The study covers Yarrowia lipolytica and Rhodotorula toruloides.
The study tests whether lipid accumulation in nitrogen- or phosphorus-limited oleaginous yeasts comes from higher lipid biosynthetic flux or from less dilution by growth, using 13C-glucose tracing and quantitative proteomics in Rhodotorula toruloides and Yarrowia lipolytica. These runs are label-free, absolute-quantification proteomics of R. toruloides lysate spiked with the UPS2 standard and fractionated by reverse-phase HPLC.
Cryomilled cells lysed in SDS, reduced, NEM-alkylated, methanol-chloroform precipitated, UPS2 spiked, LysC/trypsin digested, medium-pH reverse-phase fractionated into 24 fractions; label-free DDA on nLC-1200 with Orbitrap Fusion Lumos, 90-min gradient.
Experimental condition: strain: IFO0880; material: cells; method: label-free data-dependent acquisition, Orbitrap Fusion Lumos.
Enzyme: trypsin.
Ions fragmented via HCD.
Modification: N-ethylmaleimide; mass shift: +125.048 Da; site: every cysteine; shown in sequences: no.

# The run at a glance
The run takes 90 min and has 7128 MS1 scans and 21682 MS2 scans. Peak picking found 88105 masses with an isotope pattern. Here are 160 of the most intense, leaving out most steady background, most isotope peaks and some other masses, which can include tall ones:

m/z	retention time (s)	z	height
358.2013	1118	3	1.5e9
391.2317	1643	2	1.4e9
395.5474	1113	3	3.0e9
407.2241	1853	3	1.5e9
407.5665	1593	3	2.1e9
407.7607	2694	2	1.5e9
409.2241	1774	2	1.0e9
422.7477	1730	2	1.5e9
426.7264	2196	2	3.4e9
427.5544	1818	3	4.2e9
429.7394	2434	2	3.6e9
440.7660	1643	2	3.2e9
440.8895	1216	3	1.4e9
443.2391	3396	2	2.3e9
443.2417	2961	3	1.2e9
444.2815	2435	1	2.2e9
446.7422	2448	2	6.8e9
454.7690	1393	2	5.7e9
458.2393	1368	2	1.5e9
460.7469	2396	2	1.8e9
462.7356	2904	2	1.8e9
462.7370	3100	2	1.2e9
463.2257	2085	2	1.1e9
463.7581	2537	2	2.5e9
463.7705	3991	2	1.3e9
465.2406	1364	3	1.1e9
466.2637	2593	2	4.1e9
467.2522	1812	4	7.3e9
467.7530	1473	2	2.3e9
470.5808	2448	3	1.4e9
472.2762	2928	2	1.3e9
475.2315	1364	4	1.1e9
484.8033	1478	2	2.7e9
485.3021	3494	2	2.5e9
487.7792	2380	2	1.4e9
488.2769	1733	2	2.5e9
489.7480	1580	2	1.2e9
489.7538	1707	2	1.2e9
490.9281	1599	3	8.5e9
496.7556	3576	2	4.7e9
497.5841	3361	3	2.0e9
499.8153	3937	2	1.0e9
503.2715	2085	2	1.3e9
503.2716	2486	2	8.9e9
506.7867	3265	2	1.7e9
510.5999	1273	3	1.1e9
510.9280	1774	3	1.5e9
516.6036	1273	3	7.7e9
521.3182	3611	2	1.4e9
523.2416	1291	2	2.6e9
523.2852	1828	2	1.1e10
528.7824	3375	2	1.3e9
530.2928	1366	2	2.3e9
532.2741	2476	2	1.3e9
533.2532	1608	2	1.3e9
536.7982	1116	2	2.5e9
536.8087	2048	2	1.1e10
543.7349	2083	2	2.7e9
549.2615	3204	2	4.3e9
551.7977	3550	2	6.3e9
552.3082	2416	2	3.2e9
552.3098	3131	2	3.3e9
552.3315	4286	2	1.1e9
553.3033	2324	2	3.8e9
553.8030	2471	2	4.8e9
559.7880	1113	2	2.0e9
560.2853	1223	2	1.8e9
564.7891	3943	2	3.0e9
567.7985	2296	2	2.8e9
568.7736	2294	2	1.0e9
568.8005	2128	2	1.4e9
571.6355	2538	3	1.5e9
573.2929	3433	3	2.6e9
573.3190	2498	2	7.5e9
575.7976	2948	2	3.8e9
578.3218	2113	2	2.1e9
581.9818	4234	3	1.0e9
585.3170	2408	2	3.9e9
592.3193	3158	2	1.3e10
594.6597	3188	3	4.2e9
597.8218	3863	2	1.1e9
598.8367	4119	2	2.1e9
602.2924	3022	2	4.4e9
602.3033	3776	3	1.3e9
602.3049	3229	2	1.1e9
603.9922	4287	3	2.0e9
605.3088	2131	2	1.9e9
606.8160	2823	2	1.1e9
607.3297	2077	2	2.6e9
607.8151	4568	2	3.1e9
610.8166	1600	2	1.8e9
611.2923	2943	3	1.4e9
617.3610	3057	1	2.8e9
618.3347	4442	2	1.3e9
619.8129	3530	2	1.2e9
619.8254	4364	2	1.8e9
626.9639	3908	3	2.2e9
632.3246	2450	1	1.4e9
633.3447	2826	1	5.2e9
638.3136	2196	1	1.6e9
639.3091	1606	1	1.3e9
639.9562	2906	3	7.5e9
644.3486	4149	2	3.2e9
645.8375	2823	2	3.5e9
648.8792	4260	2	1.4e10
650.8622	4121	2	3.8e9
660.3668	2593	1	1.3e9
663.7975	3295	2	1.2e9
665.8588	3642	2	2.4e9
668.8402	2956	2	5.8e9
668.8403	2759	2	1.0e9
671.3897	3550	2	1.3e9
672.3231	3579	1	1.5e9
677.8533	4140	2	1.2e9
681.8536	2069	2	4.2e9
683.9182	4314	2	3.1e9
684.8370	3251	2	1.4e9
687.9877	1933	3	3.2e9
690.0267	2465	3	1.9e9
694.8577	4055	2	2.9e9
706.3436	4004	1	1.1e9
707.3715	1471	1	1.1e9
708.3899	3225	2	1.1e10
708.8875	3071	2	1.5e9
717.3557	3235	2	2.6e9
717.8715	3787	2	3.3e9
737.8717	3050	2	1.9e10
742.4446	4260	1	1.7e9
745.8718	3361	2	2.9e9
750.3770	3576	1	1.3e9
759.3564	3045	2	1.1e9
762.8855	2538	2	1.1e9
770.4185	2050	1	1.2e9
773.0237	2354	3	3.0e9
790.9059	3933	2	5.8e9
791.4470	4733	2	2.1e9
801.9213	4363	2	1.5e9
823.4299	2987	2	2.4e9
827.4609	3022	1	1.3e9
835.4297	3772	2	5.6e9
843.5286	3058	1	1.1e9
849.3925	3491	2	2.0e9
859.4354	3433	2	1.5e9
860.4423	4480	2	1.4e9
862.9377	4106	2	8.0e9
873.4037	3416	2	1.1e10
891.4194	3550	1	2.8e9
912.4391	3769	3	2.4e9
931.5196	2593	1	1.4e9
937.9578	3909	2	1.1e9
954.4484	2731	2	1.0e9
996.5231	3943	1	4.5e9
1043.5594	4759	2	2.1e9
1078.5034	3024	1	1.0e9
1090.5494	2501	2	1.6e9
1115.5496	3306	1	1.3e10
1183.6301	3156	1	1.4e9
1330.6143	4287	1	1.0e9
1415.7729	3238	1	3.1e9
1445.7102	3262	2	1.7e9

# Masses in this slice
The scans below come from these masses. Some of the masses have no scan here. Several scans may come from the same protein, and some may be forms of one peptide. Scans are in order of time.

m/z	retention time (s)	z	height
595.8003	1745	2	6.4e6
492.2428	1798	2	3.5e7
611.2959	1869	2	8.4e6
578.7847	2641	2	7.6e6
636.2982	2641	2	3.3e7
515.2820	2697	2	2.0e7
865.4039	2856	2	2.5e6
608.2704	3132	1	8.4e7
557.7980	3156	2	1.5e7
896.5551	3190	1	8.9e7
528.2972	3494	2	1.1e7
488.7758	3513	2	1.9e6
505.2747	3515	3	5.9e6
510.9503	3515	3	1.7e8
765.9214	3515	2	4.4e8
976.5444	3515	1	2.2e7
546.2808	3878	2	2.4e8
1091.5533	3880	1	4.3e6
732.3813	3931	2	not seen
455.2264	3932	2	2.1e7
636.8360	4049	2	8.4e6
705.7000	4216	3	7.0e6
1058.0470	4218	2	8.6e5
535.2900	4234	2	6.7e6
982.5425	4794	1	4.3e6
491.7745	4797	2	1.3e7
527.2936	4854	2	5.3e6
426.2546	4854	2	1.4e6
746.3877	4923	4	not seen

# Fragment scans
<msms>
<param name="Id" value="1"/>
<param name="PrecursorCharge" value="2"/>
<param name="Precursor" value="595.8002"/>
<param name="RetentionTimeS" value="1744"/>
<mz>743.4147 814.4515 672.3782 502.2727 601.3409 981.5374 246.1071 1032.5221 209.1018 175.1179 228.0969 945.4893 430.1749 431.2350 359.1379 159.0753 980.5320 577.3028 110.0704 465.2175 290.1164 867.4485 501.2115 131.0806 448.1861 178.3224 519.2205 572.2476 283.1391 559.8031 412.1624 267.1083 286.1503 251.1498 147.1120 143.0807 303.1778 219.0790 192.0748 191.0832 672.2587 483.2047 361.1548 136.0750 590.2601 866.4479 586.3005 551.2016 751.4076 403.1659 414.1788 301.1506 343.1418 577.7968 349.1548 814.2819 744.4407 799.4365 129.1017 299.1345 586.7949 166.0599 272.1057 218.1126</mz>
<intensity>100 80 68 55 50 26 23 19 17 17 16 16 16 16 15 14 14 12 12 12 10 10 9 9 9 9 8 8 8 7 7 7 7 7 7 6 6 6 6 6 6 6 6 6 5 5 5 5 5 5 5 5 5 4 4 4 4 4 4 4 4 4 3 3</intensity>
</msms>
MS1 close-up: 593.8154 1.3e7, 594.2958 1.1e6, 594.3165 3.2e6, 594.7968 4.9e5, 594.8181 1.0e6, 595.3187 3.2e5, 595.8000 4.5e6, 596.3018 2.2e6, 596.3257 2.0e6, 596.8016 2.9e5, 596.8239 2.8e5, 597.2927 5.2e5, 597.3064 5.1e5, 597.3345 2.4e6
Fragment ions: y1 (175.1179); y2 (303.1778); y3 (431.2350); y4 (502.2727); y5 (601.3409); y6 (672.3782); y7 (743.4147); y8 (814.4515); y9 (945.4893); y10 (1032.5221); b2 (159.0753); b3 (246.1071); b5 (448.1861); b6 (519.2205); b7 (590.2601); y2-NH3 (286.1503); b3-H2O (228.0969); b4-H2O (359.1379); b5-H2O (430.1749); b6-H2O (501.2115); b7-H2O (572.2476); a2 (131.0806); a3 (218.1126); p-H2O^2 (586.7949); internal-AA (143.0807); internal-SM-CO (191.0832); internal-SM (219.0790); internal-ASM-H2O (272.1057); internal-ASM (290.1164); internal-ASMA (361.1548)
Peptide: SASMAAAVAQQR
P(correct): 0.99
Source protein: non-specific serine/threonine protein kinase (FGENESH: predicted gene_13.264, A0A0K3CNL3)

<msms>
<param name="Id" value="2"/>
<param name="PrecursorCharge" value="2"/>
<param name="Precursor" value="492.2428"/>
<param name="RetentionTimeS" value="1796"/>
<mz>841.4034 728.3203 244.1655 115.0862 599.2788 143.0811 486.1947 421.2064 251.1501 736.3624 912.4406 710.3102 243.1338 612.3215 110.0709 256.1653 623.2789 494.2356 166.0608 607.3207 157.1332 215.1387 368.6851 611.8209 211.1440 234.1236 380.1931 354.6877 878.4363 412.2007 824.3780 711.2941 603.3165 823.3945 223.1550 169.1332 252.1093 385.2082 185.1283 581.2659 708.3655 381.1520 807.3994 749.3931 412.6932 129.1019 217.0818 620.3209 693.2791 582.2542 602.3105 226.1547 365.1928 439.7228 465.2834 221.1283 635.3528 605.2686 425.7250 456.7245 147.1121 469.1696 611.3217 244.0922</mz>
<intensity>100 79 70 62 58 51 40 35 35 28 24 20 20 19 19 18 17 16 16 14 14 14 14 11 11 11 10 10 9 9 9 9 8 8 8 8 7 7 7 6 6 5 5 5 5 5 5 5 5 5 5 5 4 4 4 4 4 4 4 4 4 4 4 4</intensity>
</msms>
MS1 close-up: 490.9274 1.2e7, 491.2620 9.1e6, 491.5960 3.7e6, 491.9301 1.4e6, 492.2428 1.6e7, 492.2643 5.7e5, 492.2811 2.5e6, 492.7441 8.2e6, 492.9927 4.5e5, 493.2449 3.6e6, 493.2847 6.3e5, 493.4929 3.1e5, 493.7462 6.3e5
Fragment ions: y4 (486.1947); y5 (599.2788); y6 (728.3203); y7 (841.4034); y7^2 (421.2064); y8 (912.4406); y8^2 (456.7245); b2 (143.0811); b3 (256.1653); b4 (385.2082); b6 (635.3528); b7 (749.3931); b8 (878.4363); b8^2 (439.7228); y2-H2O (217.0818); y4-NH3 (469.1696); y5-H2O (581.2659); y5-NH3 (582.2542); y6-H2O (710.3102); y6-NH3 (711.2941); y7-H2O (823.3945); y7-NH3 (824.3780); y7-H2O^2 (412.2007); y7-NH3^2 (412.6932); a2 (115.0862); internal-AL-CO (157.1332); internal-AL (185.1283); internal-LE-CO (215.1387); internal-LH-CO (223.1550); internal-LE (243.1338); internal-NE (244.0922); internal-LH (251.1501); internal-HN (252.1093); internal-LHN (365.1928); internal-ELH (380.1931); internal-HNE (381.1520); internal-ELHN (494.2356); immonium H (110.0709)
Peptide: AALELHNES
P(correct): 0.99
Source protein: Thioredoxin (FGENESH: predicted gene_1.491, A0A0K3C808)

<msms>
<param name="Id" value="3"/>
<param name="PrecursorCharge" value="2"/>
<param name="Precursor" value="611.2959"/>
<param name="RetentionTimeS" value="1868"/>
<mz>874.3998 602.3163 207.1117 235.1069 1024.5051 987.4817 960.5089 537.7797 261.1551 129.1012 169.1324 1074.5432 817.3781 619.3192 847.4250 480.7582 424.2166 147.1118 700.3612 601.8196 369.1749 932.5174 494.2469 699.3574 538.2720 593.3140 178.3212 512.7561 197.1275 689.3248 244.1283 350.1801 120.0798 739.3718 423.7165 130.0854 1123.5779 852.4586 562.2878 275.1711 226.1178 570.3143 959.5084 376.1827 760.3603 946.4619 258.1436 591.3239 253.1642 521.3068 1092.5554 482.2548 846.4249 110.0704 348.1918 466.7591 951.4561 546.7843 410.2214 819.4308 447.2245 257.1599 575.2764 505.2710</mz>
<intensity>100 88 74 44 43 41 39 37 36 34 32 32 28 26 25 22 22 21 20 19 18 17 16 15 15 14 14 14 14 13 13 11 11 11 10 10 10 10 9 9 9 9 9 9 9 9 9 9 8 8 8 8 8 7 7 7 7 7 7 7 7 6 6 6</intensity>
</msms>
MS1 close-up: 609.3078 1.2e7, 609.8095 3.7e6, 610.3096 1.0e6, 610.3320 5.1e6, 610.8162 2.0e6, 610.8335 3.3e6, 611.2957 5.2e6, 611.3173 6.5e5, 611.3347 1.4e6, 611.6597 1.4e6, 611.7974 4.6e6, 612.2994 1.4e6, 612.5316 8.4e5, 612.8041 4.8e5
Fragment ions: y1 (147.1118); y3 (376.1827); y4 (447.2245); y5 (575.2764); y6 (689.3248); y7 (760.3603); y8 (817.3781); y9 (874.3998); y10 (987.4817); y10^2 (494.2469); b2 (235.1069); b3 (348.1918); b9 (846.4249); y1-H2O (129.1012); y1-NH3 (130.0854); y2-H2O (244.1283); a2 (207.1117); immonium F (120.0798)
Peptide: SFLGGANQANDK
P(correct): 0.98
Source protein: non-specific serine/threonine protein kinase (FGENESH: predicted gene_13.264, A0A0K3CNL3)

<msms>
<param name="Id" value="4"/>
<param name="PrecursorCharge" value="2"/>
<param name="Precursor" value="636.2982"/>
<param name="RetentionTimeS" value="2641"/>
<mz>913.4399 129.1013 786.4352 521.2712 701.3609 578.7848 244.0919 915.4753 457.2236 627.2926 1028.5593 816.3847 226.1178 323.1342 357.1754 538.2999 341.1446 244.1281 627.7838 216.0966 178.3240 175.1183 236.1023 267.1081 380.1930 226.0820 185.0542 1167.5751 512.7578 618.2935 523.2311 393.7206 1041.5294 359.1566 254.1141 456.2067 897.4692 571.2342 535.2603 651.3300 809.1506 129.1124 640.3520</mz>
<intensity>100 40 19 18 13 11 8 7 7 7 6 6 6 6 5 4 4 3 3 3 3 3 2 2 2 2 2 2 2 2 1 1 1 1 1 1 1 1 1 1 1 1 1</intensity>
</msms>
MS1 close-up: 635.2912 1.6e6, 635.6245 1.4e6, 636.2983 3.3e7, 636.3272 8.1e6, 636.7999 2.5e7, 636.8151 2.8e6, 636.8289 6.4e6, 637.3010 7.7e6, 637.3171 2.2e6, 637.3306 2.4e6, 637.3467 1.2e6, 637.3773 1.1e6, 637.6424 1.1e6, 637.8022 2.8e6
Fragment ions: y1 (175.1183); y4 (538.2999); y5 (701.3609); y6 (816.3847); y7 (913.4399); y7^2 (457.2236); y8 (1041.5294); y8^2 (521.2712); y9^2 (578.7848); b3 (359.1566); b4 (456.2067); b5 (571.2342); y8-NH3^2 (512.7578); b3-H2O (341.1446); p-H2O^2 (627.2926); p-NH3^2 (627.7838); internal-DK (244.1281); immonium R (129.1124)
Peptide: DDKPDYSYLR
P(correct): 0.99
Source protein: non-specific serine/threonine protein kinase (AAT19DRAFT_14153, A0A2T0AAU3)

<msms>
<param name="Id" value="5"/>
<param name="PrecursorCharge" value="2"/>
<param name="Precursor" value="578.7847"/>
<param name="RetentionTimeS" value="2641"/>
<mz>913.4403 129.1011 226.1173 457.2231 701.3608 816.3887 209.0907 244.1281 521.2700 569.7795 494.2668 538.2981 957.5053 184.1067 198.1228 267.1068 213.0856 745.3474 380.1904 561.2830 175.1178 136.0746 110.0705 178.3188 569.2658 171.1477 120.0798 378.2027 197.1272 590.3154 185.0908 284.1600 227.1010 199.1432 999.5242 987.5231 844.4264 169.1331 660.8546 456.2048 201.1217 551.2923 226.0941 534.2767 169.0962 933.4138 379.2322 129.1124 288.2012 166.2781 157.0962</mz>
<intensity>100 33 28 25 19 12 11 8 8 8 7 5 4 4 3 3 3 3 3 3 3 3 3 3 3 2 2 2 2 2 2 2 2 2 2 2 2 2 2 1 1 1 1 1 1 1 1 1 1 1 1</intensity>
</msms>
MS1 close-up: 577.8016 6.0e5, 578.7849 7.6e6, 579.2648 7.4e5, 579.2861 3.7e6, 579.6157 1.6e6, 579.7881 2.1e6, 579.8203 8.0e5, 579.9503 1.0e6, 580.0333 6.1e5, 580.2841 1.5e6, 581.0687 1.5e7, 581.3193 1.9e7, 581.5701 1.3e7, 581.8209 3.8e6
Relative to scan 4, this peptide measures about 115.03 Da lighter. The two peak together, so the shorter may have broken off the longer in the ion source. Shared peaks include that scan's y1, y4, y5, y6, y7, y7^2 and y8^2. Shifted by that mass: that scan's b3 to 244.1281 (b2 here), b5 to 456.2048 (b4 here).
Fragment ions: y1 (175.1178); y2 (288.2012); y4 (538.2981); y5 (701.3608); y6 (816.3887); y7 (913.4403); y7^2 (457.2231); y8^2 (521.2700); b2 (244.1281); b4 (456.2048); b2-H2O (226.1173); b2-NH3 (227.1010); p-H2O^2 (569.7795); internal-PD-CO (185.0908); internal-PD (213.0856); immonium R (129.1124); immonium Y (136.0746)
Peptide: DKPDYSYLR
P(correct): 0.99
Source protein: non-specific serine/threonine protein kinase (AAT19DRAFT_14153, A0A2T0AAU3)

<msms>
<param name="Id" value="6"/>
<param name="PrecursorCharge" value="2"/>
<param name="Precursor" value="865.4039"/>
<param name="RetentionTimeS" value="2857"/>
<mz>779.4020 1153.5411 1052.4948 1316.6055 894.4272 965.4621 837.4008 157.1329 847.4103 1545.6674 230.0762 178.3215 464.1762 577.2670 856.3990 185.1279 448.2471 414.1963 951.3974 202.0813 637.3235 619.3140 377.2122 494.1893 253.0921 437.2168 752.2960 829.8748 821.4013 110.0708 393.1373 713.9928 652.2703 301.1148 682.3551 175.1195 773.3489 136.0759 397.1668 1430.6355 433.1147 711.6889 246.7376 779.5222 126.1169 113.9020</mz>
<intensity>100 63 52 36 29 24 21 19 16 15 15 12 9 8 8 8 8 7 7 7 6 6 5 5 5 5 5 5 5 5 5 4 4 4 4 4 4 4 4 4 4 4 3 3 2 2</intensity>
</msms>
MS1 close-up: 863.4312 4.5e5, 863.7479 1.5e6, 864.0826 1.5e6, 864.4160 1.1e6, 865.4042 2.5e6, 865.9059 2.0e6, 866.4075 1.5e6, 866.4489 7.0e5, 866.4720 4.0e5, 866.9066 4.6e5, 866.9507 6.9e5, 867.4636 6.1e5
Fragment ions: y1 (175.1195); y3 (377.2122); y4 (448.2471); y6 (682.3551); y7 (779.4020); y8 (894.4272); y9 (965.4621); y10 (1052.4948); y11 (1153.5411); y12 (1316.6055); y13 (1430.6355); y14 (1545.6674); y14^2 (773.3489); y15^2 (829.8748); b2 (185.1279); b4 (414.1963); b5 (577.2670); b9 (951.3974); b4-NH3 (397.1668); a2 (157.1329); p-H2O^2 (856.3990); internal-DN-CO (202.0813); internal-DN (230.0762); internal-DNY (393.1373); internal-DNYT (494.1893); immonium Y (136.0759)
Peptide: AIDNYTSADPSFATTR
P(correct): 0.99
Source protein: RHTO0S09e03862g1_1 (FGENESH: predicted gene_11.186, A0A061B4J3)

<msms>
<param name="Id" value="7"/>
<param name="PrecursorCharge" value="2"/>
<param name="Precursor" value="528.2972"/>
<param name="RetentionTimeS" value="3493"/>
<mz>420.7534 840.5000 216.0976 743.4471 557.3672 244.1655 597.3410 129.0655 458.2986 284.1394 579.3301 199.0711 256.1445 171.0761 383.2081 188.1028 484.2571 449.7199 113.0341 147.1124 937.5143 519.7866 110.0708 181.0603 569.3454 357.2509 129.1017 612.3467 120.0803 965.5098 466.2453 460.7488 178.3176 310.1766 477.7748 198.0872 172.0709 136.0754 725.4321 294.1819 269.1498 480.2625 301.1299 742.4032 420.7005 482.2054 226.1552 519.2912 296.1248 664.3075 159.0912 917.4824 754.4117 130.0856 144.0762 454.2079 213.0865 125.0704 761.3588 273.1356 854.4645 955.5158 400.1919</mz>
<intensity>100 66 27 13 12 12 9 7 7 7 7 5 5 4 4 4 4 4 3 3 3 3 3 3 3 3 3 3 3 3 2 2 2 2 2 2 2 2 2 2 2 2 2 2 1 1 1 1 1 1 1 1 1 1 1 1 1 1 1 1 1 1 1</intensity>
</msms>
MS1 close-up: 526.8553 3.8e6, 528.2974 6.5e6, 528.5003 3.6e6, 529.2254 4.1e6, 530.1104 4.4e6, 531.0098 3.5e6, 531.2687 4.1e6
Fragment ions: y1 (147.1124); y2 (244.1655); y3 (357.2509); y4 (458.2986); y5 (557.3672); y6 (743.4471); y7 (840.5000); y7^2 (420.7534); y8^2 (477.7748); b2 (216.0976); y1-H2O (129.1017); y1-NH3 (130.0856); y2-H2O (226.1552); y6-H2O (725.4321); y8-NH3 (937.5143); b2-H2O (198.0872); b2-NH3 (199.0711); b3-NH3 (296.1248); b4-NH3 (482.2054); a2 (188.1028); p-H2O^2 (519.2912); p-NH3^2 (519.7866); internal-PW-CO (256.1445); internal-PW (284.1394); internal-PWV (383.2081); internal-PWVT (484.2571); internal-PWVTL (597.3410); immonium W (159.0912)
Peptide: TNPWVTLPK
P(correct): 0.99
Source protein: FGENESH: predicted gene_11.29 protein (FGENESH: predicted gene_11.29, A0A0K3CLT9)

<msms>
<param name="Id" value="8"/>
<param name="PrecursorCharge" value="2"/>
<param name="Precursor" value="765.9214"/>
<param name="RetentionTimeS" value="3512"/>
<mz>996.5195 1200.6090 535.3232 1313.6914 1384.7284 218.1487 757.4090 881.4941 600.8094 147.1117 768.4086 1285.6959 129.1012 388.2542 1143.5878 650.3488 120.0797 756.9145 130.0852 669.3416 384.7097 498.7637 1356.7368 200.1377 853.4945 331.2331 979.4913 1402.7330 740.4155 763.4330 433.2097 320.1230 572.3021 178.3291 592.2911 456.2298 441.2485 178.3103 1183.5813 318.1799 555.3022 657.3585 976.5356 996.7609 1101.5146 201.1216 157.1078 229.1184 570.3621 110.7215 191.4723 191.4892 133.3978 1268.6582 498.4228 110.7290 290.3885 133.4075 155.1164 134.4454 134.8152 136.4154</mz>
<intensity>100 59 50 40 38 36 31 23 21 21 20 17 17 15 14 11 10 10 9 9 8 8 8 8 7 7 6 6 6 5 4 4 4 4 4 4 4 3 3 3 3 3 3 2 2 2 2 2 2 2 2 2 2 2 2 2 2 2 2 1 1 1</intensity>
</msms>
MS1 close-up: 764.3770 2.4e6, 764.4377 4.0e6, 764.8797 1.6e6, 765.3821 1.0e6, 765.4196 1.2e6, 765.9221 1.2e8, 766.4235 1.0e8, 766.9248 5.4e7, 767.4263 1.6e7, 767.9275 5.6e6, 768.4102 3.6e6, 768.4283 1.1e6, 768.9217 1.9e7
Fragment ions: y1 (147.1117); y2 (218.1487); y3 (331.2331); y4 (388.2542); y5 (535.3232); y6 (650.3488); y7 (763.4330); y9 (976.5356); b4 (456.2298); b5 (555.3022); b6 (669.3416); b7 (768.4086); b7^2 (384.7097); b8 (881.4941); b8^2 (441.2485); b9 (996.5195); b9^2 (498.7637); b10 (1143.5878); b10^2 (572.3021); b11 (1200.6090); b11^2 (600.8094); b12 (1313.6914); b13 (1384.7284); y1-H2O (129.1012); y1-NH3 (130.0852); y2-H2O (200.1377); y2-NH3 (201.1216); b9-NH3 (979.4913); b11-NH3 (1183.5813); b11-NH3^2 (592.2911); a7 (740.4155); a8 (853.4945); a12 (1285.6959); a13 (1356.7368); p-H2O^2 (756.9145); p-NH3^2 (757.4090); internal-ID (229.1184); internal-FGL (318.1799); internal-DFG (320.1230); internal-IDFG (433.2097); immonium F (120.0797)
Peptide: RGNQVNVIDFGLAK
P(correct): 0.99
Source protein: non-specific serine/threonine protein kinase (AAT19DRAFT_14153, A0A2T0AAU3)

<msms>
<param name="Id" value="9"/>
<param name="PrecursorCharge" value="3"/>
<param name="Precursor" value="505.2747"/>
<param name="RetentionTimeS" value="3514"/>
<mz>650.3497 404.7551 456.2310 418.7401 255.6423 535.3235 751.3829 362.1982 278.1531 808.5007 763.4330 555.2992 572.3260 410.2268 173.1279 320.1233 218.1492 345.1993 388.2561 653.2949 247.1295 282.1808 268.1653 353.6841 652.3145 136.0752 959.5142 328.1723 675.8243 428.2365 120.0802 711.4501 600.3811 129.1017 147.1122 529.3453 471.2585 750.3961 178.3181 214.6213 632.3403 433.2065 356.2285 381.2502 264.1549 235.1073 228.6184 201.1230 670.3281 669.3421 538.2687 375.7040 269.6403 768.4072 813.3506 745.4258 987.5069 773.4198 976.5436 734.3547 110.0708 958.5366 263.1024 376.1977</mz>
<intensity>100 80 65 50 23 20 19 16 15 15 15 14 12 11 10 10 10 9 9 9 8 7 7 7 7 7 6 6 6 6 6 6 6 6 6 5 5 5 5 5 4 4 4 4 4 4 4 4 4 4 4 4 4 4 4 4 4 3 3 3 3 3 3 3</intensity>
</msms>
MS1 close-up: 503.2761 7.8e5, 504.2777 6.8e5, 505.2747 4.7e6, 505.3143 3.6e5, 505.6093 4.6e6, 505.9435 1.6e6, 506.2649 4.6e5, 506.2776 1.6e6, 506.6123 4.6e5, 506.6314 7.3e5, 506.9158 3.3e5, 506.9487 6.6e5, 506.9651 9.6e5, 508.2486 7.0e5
Compared with scan 8, the neutral mass is about 17.03 Da lighter. The peaks in common include that scan's b4, b5, y1, y2, y4, y5, y6 and y7. Moved by the same mass, divided by the ion's charge: that scan's b6 to 652.3145, b7 to 751.3829, b7^2 to 376.1977, y9 to 959.5142.
Fragment ions: y1 (147.1122); y2 (218.1492); y4 (388.2561); y5 (535.3235); y5^2 (268.1653); y6 (650.3497); y7 (763.4330); y9 (959.5142); b3 (328.1723); b4 (456.2310); b4^2 (228.6184); b5 (555.2992); b5^2 (278.1531); b6 (652.3145); b7 (751.3829); b7^2 (376.1977); y1-H2O (129.1017); y2-NH3 (201.1230); y6-H2O (632.3403); y7-H2O (745.4258); y9-H2O^2 (471.2585); b5-NH3 (538.2687); b5-NH3^2 (269.6403); b7-NH3 (734.3547); a4 (428.2365); internal-DF-CO (235.1073); internal-DF (263.1024); internal-DFG (320.1233); internal-IDFG (433.2065); immonium F (120.0802)
Peptide: RGNQVN(-17.03)VIDFGLAK
P(correct): 0.70
Close rivals: something else, 0.30
Source protein: non-specific serine/threonine protein kinase (AAT19DRAFT_14153, A0A2T0AAU3), if the peptide is right

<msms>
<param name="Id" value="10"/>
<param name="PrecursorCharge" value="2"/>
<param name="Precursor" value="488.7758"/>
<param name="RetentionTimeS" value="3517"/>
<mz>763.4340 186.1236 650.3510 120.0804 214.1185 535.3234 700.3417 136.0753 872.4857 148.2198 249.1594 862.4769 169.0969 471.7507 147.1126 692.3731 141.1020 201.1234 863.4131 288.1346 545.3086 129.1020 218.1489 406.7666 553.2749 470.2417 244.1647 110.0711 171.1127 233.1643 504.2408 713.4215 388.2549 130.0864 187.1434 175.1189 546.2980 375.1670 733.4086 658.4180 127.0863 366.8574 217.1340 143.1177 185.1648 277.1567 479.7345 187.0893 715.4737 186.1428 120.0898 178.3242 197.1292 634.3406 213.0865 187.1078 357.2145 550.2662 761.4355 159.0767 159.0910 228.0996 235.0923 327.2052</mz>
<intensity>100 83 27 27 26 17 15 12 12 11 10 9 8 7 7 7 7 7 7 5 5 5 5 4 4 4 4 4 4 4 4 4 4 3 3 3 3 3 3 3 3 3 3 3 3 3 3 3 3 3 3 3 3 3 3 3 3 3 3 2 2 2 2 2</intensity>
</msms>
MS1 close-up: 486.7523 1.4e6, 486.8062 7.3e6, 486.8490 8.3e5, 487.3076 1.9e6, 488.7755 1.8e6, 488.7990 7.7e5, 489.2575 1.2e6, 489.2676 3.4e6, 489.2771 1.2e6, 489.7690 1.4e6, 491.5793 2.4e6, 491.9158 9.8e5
Against scan 8, the neutral mass is about 554.29 Da lighter. The two peak together, so the shorter may have broken off the longer in the ion source. Shared peaks include scan 8's y1, y2, y4, y5, y6 and y7. Moved by the same mass: scan 8's b7 to 214.1185 (b2 here), b8 to 327.2052 (b3 here).
Fragment ions: y1 (147.1126); y2 (218.1489); y4 (388.2549); y5 (535.3234); y6 (650.3510); y7 (763.4340); b2 (214.1185); b3 (327.2052); y1-H2O (129.1020); y1-NH3 (130.0864); y2-NH3 (201.1234); a2 (186.1236); internal-GL-CO (143.1177); internal-GL (171.1127); immonium F (120.0804)
Peptide: NVIDFGLAK
P(correct): 0.99
Source protein: non-specific serine/threonine protein kinase (AAT19DRAFT_14153, A0A2T0AAU3)

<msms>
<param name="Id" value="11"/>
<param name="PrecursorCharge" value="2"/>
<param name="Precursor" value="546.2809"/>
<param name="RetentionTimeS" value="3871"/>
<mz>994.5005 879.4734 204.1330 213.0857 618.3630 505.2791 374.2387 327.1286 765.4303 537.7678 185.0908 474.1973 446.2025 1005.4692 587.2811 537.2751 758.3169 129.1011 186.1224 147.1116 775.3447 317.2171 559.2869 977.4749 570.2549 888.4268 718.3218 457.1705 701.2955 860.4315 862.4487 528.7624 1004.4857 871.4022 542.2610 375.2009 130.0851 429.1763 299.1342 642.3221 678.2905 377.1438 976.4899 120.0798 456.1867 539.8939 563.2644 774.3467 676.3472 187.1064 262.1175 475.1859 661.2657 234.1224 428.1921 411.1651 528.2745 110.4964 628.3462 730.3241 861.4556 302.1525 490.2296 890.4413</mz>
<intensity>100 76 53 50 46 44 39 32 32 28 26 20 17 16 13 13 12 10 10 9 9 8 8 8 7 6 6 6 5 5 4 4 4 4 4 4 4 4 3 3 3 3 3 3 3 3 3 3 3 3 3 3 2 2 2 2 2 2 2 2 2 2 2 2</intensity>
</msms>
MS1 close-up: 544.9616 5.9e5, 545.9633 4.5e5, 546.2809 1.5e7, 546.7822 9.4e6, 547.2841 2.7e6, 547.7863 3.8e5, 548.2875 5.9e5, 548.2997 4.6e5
Fragment ions: y1 (147.1116); y2 (204.1330); y3 (317.2171); y4 (374.2387); y5 (505.2791); y6 (618.3630); y7 (765.4303); y8 (879.4734); y9 (994.5005); b2 (213.0857); b3 (327.1286); b4 (474.1973); b5 (587.2811); b6 (718.3218); b7 (775.3447); b8 (888.4268); y1-H2O (129.1011); y1-NH3 (130.0851); y2-H2O (186.1224); y2-NH3 (187.1064); y8-NH3 (862.4487); y9-H2O (976.4899); y9-NH3 (977.4749); b4-H2O (456.1867); b4-NH3 (457.1705); b5-NH3 (570.2549); b6-NH3 (701.2955); b7-NH3 (758.3169); b8-NH3 (871.4022); a2 (185.0908); a3 (299.1342); a4 (446.2025); a5 (559.2869); a8 (860.4315); p-H2O^2 (537.2751); p-NH3^2 (537.7678); internal-NF-CO (234.1224); internal-NF (262.1175); internal-LMG (302.1525); internal-NFL (375.2009); internal-DNF (377.1438); internal-DNFL (490.2296); immonium F (120.0798)
Peptide: PDNFLMGIGK
P(correct): 0.99
Source protein: non-specific serine/threonine protein kinase (AAT19DRAFT_14153, A0A2T0AAU3)

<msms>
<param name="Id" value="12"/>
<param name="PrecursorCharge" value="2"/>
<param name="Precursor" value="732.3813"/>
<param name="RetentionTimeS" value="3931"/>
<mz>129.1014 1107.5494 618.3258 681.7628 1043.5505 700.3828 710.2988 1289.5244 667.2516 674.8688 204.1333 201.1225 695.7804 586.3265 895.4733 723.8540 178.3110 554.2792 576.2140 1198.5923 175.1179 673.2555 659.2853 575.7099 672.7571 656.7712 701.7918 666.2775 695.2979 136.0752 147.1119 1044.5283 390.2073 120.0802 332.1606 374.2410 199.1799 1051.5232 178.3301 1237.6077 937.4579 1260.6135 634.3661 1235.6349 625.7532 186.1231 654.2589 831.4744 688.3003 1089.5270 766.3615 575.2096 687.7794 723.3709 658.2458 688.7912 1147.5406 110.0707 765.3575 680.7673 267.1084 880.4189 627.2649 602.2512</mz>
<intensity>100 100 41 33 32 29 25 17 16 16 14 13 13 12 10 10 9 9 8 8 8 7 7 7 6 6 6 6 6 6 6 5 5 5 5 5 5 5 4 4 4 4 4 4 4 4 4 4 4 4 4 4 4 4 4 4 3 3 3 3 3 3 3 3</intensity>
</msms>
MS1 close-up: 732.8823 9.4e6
Compared with scan 11, the neutral mass is about 372.20 Da heavier. Recurring here: that scan's y1, y2 and y4. Moved by the same mass: scan 11's b7 to 1147.5406 (b10 here), b8 to 1260.6135 (b11 here).
Fragment ions: y1 (147.1119); y2 (204.1333); y4 (374.2410); y6 (634.3661); y8 (895.4733); y10 (1107.5494); y10^2 (554.2792); y11 (1235.6349); y11^2 (618.3258); y12^2 (674.8688); b10 (1147.5406); b11 (1260.6135); y1-H2O (129.1014); y2-H2O (186.1231); y8-CH4SO (831.4744); y10-CH4SO (1043.5505); y10-H2O (1089.5270); y11-CH4SO^2 (586.3265); a2 (201.1225); p-CH4SO^2 (700.3828); p-H2O^2 (723.3709); immonium F (120.0802)
Peptide: DIKPDNFLM(+15.99)GIGK
P(correct): 0.99
Source protein: non-specific serine/threonine protein kinase (AAT19DRAFT_14153, A0A2T0AAU3)

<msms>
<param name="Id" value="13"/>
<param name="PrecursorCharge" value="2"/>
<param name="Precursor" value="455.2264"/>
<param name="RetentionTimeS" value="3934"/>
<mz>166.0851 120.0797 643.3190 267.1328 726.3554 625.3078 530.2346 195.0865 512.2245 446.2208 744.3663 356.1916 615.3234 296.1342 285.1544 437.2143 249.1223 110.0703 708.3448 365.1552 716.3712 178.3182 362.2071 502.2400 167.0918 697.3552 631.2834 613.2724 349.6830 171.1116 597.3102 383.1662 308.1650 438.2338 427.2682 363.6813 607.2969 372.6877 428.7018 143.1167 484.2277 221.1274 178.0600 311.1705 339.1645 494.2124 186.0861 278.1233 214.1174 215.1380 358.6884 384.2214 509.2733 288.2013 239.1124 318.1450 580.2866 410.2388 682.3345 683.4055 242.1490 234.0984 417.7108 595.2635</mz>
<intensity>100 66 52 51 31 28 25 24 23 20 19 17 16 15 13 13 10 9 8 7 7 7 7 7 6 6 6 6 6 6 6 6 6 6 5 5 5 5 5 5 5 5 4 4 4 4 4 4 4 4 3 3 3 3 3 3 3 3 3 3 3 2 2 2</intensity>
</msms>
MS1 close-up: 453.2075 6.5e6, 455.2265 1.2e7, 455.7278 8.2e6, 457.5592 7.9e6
Fragment ions: y1 (166.0851); y2 (267.1328); b2 (195.0865); b3 (296.1342); b4 (383.1662); b5 (530.2346); b6 (643.3190); b7 (744.3663); b7^2 (372.6877); y2-H2O (249.1223); y3-H2O (362.2071); y4-H2O (509.2733); y6-H2O (697.3552); y7-H2O^2 (417.7108); b3-H2O (278.1233); b4-H2O (365.1552); b5-H2O (512.2245); b6-H2O (625.3078); b7-H2O (726.3554); b7-H2O^2 (363.6813); a2 (167.0918); a5 (502.2400); a6 (615.3234); a7 (716.3712); p-H2O^2 (446.2208); internal-LT (215.1380); internal-HT (239.1124); immonium H (110.0703); immonium F (120.0797)
Peptide: GHTSFLTF
P(correct): 0.99
Source protein: tRNA (adenine(58)-N(1))-methyltransferase catalytic subunit TRM61 (FGENESH: predicted gene_15.177, A0A0K3CRD0)

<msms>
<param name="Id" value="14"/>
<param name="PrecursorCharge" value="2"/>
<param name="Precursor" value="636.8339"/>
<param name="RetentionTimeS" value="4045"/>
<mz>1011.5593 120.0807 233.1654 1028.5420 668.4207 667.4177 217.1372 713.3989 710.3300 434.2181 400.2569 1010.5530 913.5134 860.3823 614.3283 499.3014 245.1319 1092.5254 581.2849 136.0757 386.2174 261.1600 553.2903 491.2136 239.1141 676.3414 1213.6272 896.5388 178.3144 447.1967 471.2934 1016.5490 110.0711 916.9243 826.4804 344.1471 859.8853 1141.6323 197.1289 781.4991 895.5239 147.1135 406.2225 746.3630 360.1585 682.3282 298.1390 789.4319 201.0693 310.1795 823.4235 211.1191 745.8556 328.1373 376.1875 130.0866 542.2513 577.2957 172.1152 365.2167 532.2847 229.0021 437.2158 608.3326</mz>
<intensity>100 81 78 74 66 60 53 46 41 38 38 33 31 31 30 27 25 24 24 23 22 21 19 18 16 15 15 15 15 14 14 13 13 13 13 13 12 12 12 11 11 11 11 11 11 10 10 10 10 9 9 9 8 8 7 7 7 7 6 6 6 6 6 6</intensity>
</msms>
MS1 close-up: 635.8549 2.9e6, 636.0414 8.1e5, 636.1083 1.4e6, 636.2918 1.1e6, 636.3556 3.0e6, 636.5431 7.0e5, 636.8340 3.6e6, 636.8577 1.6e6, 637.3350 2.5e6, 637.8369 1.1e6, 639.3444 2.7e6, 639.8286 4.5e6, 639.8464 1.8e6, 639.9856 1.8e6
Fragment ions: y3 (386.2174); y4 (499.3014); y5 (614.3283); y6 (713.3989); y7 (826.4804); y8 (913.5134); y9 (1028.5420); y10 (1141.6323); b2 (245.1319); b3 (360.1585); b4 (447.1967); a2 (217.1372)
Peptide: MLDSLVN(+0.98)LPNR
P(correct): 0.99
Source protein: RHTO0S14e00518g1_1 (RHTO0S_14e00518g, A0A061BB50)

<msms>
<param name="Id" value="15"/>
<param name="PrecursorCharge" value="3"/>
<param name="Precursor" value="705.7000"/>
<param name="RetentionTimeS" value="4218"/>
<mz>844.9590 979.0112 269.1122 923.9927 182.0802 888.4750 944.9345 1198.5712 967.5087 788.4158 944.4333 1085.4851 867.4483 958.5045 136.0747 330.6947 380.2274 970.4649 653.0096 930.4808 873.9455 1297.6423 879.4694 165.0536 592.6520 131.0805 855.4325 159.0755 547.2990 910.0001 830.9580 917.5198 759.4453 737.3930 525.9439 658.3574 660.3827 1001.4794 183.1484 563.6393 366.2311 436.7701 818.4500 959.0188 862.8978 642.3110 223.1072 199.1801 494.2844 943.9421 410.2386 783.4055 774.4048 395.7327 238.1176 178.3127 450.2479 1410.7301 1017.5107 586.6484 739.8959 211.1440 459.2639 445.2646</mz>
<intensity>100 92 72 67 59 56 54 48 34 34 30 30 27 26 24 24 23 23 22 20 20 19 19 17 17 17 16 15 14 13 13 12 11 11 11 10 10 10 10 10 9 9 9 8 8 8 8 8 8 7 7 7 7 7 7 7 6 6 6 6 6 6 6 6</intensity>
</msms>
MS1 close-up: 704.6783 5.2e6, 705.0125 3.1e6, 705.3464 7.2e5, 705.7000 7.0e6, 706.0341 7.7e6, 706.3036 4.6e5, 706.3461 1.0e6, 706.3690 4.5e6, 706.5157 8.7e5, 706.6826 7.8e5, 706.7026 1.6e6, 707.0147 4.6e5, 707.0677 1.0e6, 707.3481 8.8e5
Fragment ions: y1 (182.0802); y2 (269.1122); y5 (642.3110); y7 (855.4325); y8 (970.4649); y9 (1085.4851); y10 (1198.5712); y11 (1297.6423); y12 (1410.7301); y13^2 (774.4048); y15^2 (873.9455); y16^2 (930.4808); y17^2 (979.0112); y17^3 (653.0096); b2 (159.0755); b8 (818.4500); b9 (917.5198); b9^2 (459.2639); b14^2 (737.3930); b16^2 (867.4483); b17^2 (923.9927); b18^2 (967.5087); b3-H2O (238.1176); b18-H2O^2 (958.5045); a2 (131.0805); internal-PL-CO (183.1484); internal-PL (211.1440); internal-PLAQ (410.2386); internal-LAQH (450.2479); internal-PLAQH (547.2990); internal-PLAQHL (660.3827); immonium Y (136.0747)
Peptide: ASPLAQHLVLDDGRPYISY
P(correct): 0.99
Source protein: V-type proton ATPase subunit C (FGENESH: predicted gene_1.754, A0A0K3C7S8)

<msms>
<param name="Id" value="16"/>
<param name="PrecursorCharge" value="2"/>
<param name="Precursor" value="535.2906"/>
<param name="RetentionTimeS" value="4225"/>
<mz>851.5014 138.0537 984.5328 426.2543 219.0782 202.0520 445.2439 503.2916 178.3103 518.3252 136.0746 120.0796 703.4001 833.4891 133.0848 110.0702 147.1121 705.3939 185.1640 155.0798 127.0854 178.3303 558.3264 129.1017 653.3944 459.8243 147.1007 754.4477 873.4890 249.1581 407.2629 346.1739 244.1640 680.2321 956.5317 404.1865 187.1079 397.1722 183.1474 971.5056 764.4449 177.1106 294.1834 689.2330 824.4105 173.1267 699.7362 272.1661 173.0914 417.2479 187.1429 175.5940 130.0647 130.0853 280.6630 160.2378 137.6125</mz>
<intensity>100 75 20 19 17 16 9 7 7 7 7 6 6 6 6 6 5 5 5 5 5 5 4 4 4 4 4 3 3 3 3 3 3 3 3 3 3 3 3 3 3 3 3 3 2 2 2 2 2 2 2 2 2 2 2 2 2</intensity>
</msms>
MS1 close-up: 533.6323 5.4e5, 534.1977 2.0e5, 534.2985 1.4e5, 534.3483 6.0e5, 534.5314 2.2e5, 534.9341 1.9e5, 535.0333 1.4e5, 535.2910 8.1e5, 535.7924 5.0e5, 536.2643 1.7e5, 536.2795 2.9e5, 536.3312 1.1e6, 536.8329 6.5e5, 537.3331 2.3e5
Fragment ions: y1 (147.1121); y2 (294.1834); y3 (407.2629); y5 (653.3944); y6 (754.4477); y7 (851.5014); y7^2 (426.2543); b2 (219.0782); y1-H2O (129.1017); y1-NH3 (130.0853); y7-H2O (833.4891); y7-H2O^2 (417.2479); b2-CH4SO (155.0798); p-CH4SO^2 (503.2916); internal-PTF (346.1739); internal-PTFV (445.2439); internal-PTFVL (558.3264); internal-PTFVLF (705.3939); immonium F (120.0796)
Peptide: AM(+15.99)PTFVLFK
P(correct): 0.80
Close rivals: AM(+15.99)PTFVFIK, 0.20
Source protein: Thioredoxin (FGENESH: predicted gene_1.491, A0A0K3C808), if the peptide is right

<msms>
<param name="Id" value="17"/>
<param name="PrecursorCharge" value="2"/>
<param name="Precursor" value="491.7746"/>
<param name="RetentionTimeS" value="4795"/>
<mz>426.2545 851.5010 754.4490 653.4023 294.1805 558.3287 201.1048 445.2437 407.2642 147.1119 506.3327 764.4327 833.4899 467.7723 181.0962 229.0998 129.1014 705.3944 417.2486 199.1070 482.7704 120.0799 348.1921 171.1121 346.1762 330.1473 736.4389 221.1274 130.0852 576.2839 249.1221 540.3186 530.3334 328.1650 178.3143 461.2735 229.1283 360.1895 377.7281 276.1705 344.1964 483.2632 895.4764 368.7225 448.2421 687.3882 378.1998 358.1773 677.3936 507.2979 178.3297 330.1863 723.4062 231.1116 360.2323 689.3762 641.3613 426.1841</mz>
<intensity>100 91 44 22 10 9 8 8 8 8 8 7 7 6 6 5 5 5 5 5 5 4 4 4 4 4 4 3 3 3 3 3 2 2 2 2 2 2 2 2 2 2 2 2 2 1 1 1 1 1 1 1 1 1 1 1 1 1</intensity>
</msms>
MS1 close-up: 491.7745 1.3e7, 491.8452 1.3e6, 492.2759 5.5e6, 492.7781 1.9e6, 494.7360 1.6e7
Fragment ions: y1 (147.1119); y2 (294.1805); y3 (407.2642); y4 (506.3327); y5 (653.4023); y6 (754.4490); y6^2 (377.7281); y7 (851.5010); y7^2 (426.2545); b2 (229.0998); b3 (330.1473); b5 (576.2839); y1-H2O (129.1014); y1-NH3 (130.0852); y2-H2O (276.1705); y6-H2O (736.4389); y6-H2O^2 (368.7225); y7-H2O (833.4899); y7-H2O^2 (417.2486); a2 (201.1048); p-H2O^2 (482.7704); p-NH3^2 (483.2632); internal-PT-CO (171.1121); internal-PT-H2O (181.0962); internal-PT (199.1070); internal-TF-CO (221.1274); internal-TF-H2O (231.1116); internal-TF (249.1221); internal-PTF-H2O (328.1650); internal-PTF (346.1762); internal-TFV (348.1921); internal-PTFV (445.2437); internal-TFVL (461.2735); internal-FVLF (507.2979); internal-PTFVL (558.3287); internal-PTFVLF (705.3944); immonium F (120.0799)
Peptide: MPTFVLFK
P(correct): 0.99
Source protein: Thioredoxin (FGENESH: predicted gene_1.491, A0A0K3C808)

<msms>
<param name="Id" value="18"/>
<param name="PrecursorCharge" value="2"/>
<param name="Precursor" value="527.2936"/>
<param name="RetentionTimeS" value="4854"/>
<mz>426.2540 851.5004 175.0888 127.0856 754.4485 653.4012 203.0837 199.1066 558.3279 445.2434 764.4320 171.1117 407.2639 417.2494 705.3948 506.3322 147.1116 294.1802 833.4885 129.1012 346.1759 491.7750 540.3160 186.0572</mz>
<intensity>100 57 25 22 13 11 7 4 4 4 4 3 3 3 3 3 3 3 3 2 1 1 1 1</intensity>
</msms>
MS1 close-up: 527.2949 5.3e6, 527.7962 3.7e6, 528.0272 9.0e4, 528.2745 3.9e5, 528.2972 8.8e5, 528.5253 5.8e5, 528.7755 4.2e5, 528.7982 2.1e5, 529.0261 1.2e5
Compared with scan 17, the neutral mass is about 71.04 Da heavier. Shared peaks include that scan's y1, y2, y3, y4, y5, y6, y7 and y7^2.
Fragment ions: y1 (147.1116); y2 (294.1802); y3 (407.2639); y4 (506.3322); y5 (653.4012); y6 (754.4485); y7 (851.5004); y7^2 (426.2540); y8^2 (491.7750); b2 (203.0837); y1-H2O (129.1012); y7-H2O (833.4885); y7-H2O^2 (417.2494); a2 (175.0888); internal-PT-CO (171.1117); internal-PT (199.1066); internal-PTF (346.1759); internal-PTFV (445.2434); internal-PTFVL (558.3279); internal-PTFVLF (705.3948)
Peptide: AMPTFVLFK
P(correct): 0.90
Close rivals: AMPTFVFIK, 0.05
Source protein: Thioredoxin (FGENESH: predicted gene_1.491, A0A0K3C808)

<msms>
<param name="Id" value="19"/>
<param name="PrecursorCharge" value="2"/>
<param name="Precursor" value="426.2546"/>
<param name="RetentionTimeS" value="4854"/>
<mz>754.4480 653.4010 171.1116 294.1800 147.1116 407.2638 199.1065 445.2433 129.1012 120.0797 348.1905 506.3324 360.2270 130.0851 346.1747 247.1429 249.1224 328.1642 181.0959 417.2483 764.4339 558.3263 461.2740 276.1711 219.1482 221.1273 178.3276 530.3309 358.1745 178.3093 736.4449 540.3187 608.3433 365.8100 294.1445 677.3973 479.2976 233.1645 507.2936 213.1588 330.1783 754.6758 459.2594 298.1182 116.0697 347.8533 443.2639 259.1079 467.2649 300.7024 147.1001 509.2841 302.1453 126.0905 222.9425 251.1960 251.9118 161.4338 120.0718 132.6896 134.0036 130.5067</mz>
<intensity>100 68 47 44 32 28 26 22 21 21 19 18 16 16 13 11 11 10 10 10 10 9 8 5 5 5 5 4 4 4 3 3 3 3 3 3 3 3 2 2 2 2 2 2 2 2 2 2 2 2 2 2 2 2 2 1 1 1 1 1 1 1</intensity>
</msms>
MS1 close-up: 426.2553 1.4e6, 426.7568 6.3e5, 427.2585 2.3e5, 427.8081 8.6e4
Relative to scan 17, this peptide measures about 131.04 Da lighter. Recurring here: that scan's y1, y2, y3, y4, y5 and y6. Moved by the same mass: scan 17's b3 to 199.1065 (b2 here), b5 to 445.2433 (b4 here).
Fragment ions: y1 (147.1116); y2 (294.1800); y3 (407.2638); y4 (506.3324); y5 (653.4010); y6 (754.4480); b2 (199.1065); b3 (346.1747); b4 (445.2433); b5 (558.3263); y1-H2O (129.1012); y1-NH3 (130.0851); y2-H2O (276.1711); b2-H2O (181.0959); b3-H2O (328.1642); b5-H2O (540.3187); a2 (171.1116); a5 (530.3309); p-H2O^2 (417.2483); internal-VL (213.1588); internal-FV-CO (219.1482); internal-TF-CO (221.1273); internal-FV (247.1429); internal-TF (249.1224); internal-TFV-H2O (330.1783); internal-TFV (348.1905); internal-FVL (360.2270); internal-TFVL (461.2740); internal-FVLF (507.2936); immonium F (120.0797)
Peptide: PTFVLFK
P(correct): 0.99
Source protein: Thioredoxin (FGENESH: predicted gene_1.491, A0A0K3C808)

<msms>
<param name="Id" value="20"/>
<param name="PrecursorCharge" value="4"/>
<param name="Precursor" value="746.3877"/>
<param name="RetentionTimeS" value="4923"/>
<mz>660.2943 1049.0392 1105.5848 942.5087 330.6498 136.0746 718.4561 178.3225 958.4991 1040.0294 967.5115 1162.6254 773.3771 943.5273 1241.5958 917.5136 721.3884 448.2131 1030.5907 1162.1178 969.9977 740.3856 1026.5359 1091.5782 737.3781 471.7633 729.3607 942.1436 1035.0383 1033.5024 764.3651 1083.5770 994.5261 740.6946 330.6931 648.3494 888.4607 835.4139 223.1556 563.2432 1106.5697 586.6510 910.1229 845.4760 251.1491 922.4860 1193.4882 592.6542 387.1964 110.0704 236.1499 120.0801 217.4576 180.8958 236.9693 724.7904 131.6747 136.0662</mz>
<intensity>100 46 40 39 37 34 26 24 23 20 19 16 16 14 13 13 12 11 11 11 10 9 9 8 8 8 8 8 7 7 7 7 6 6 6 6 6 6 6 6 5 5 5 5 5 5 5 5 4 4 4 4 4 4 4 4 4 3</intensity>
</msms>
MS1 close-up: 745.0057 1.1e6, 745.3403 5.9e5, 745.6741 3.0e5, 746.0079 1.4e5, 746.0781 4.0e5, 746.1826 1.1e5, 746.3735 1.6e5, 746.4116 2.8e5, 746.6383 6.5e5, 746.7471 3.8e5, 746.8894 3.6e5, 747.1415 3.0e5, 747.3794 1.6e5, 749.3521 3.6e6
Relative to scan 15, the neutral mass is about 867.44 Da heavier. The peaks in common include scan 15's b9 and b18^2. Shifted by that mass, divided by the ion's charge: that scan's y17^3 to 942.1436 (y25^3 here).
Fragment ions: y4 (448.2131); y5 (563.2432); y6 (660.2943); y6^2 (330.6498); y7 (773.3771); y7^2 (387.1964); y18^2 (1033.5024); y25^3 (942.1436); b9 (917.5136); b10 (1030.5907); b18^2 (967.5115); b19^2 (1049.0392); b20^2 (1105.5848); b20^3 (737.3781); b21^2 (1162.1178); b18-H2O^2 (958.4991); b19-H2O^2 (1040.0294); internal-HL-CO (223.1556); internal-HL (251.1491); immonium H (110.0704); immonium Y (136.0746); b21^2+i (1162.6254)
Peptide: ASPLAQHLVLDDGRPYISYILPDGTDR
P(correct): 0.90
Source protein: V-type proton ATPase subunit C (FGENESH: predicted gene_1.754, A0A0K3C7S8)

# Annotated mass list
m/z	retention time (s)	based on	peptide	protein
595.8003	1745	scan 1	SASMAAAVAQQR	non-specific serine/threonine protein kinase (A0A0K3CNL3)
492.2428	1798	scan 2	AALELHNES	Thioredoxin (A0A0K3C808)
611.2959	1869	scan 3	SFLGGANQANDK	non-specific serine/threonine protein kinase (A0A0K3CNL3)
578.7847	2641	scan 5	DKPDYSYLR	non-specific serine/threonine protein kinase (A0A2T0AAU3)
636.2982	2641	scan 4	DDKPDYSYLR	non-specific serine/threonine protein kinase (A0A2T0AAU3)
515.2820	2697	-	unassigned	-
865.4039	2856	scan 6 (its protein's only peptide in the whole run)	AIDNYTSADPSFATTR	RHTO0S09e03862g1_1 (A0A061B4J3) (rests on one peptide)
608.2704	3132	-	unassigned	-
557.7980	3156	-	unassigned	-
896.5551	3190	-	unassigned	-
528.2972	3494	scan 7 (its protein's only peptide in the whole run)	TNPWVTLPK	FGENESH: predicted gene_11.29 protein (A0A0K3CLT9) (rests on one peptide)
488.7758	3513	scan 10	NVIDFGLAK	non-specific serine/threonine protein kinase (A0A2T0AAU3)
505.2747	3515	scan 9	RGNQVN(-17.03)VIDFGLAK (uncertain)	non-specific serine/threonine protein kinase (A0A2T0AAU3), if the peptide is right
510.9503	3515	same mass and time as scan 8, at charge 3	RGNQVNVIDFGLAK	non-specific serine/threonine protein kinase (A0A2T0AAU3)
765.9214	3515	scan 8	RGNQVNVIDFGLAK	non-specific serine/threonine protein kinase (A0A2T0AAU3)
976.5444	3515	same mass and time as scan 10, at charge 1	NVIDFGLAK	non-specific serine/threonine protein kinase (A0A2T0AAU3)
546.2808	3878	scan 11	PDNFLMGIGK	non-specific serine/threonine protein kinase (A0A2T0AAU3)
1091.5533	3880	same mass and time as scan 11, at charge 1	PDNFLMGIGK	non-specific serine/threonine protein kinase (A0A2T0AAU3)
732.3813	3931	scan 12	DIKPDNFLM(+15.99)GIGK	non-specific serine/threonine protein kinase (A0A2T0AAU3)
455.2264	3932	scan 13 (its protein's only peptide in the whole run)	GHTSFLTF	tRNA (adenine(58)-N(1))-methyltransferase catalytic subunit TRM61 (A0A0K3CRD0) (rests on one peptide)
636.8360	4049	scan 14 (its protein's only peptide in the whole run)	MLDSLVN(+0.98)LPNR	RHTO0S14e00518g1_1 (A0A061BB50) (rests on one peptide)
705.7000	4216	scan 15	ASPLAQHLVLDDGRPYISY	V-type proton ATPase subunit C (A0A0K3C7S8)
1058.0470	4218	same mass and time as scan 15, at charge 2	ASPLAQHLVLDDGRPYISY	V-type proton ATPase subunit C (A0A0K3C7S8)
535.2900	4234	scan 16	AM(+15.99)PTFVLFK (uncertain)	Thioredoxin (A0A0K3C808), if the peptide is right
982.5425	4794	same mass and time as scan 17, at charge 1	MPTFVLFK	Thioredoxin (A0A0K3C808)
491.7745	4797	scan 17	MPTFVLFK	Thioredoxin (A0A0K3C808)
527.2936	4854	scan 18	AMPTFVLFK	Thioredoxin (A0A0K3C808)
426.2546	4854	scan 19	PTFVLFK	Thioredoxin (A0A0K3C808)
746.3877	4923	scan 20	ASPLAQHLVLDDGRPYISYILPDGTDR	V-type proton ATPase subunit C (A0A0K3C7S8)

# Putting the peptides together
- Scans 1 and 3: 2 peptides of non-specific serine/threonine protein kinase (FGENESH: predicted gene_13.264, A0A0K3CNL3). These scans cover residues 588-599 and 1020-1031 of its 1521 residues.
- Scans 2, 17, 18 and 19: 4 peptides of Thioredoxin (FGENESH: predicted gene_1.491, A0A0K3C808). These scans cover residues 73-81 and 99-107 of its 108 residues. Scan 16 may belong here too.
- Scans 4, 5, 8, 10, 11 and 12: 6 peptides of non-specific serine/threonine protein kinase (AAT19DRAFT_14153, A0A2T0AAU3). These scans cover residues 128-154 and 261-270 of its 378 residues. Scan 9 may belong here too.
- Scans 15 and 20: 2 peptides of V-type proton ATPase subunit C (FGENESH: predicted gene_1.754, A0A0K3C7S8). These scans cover residues 151-177 of its 470 residues.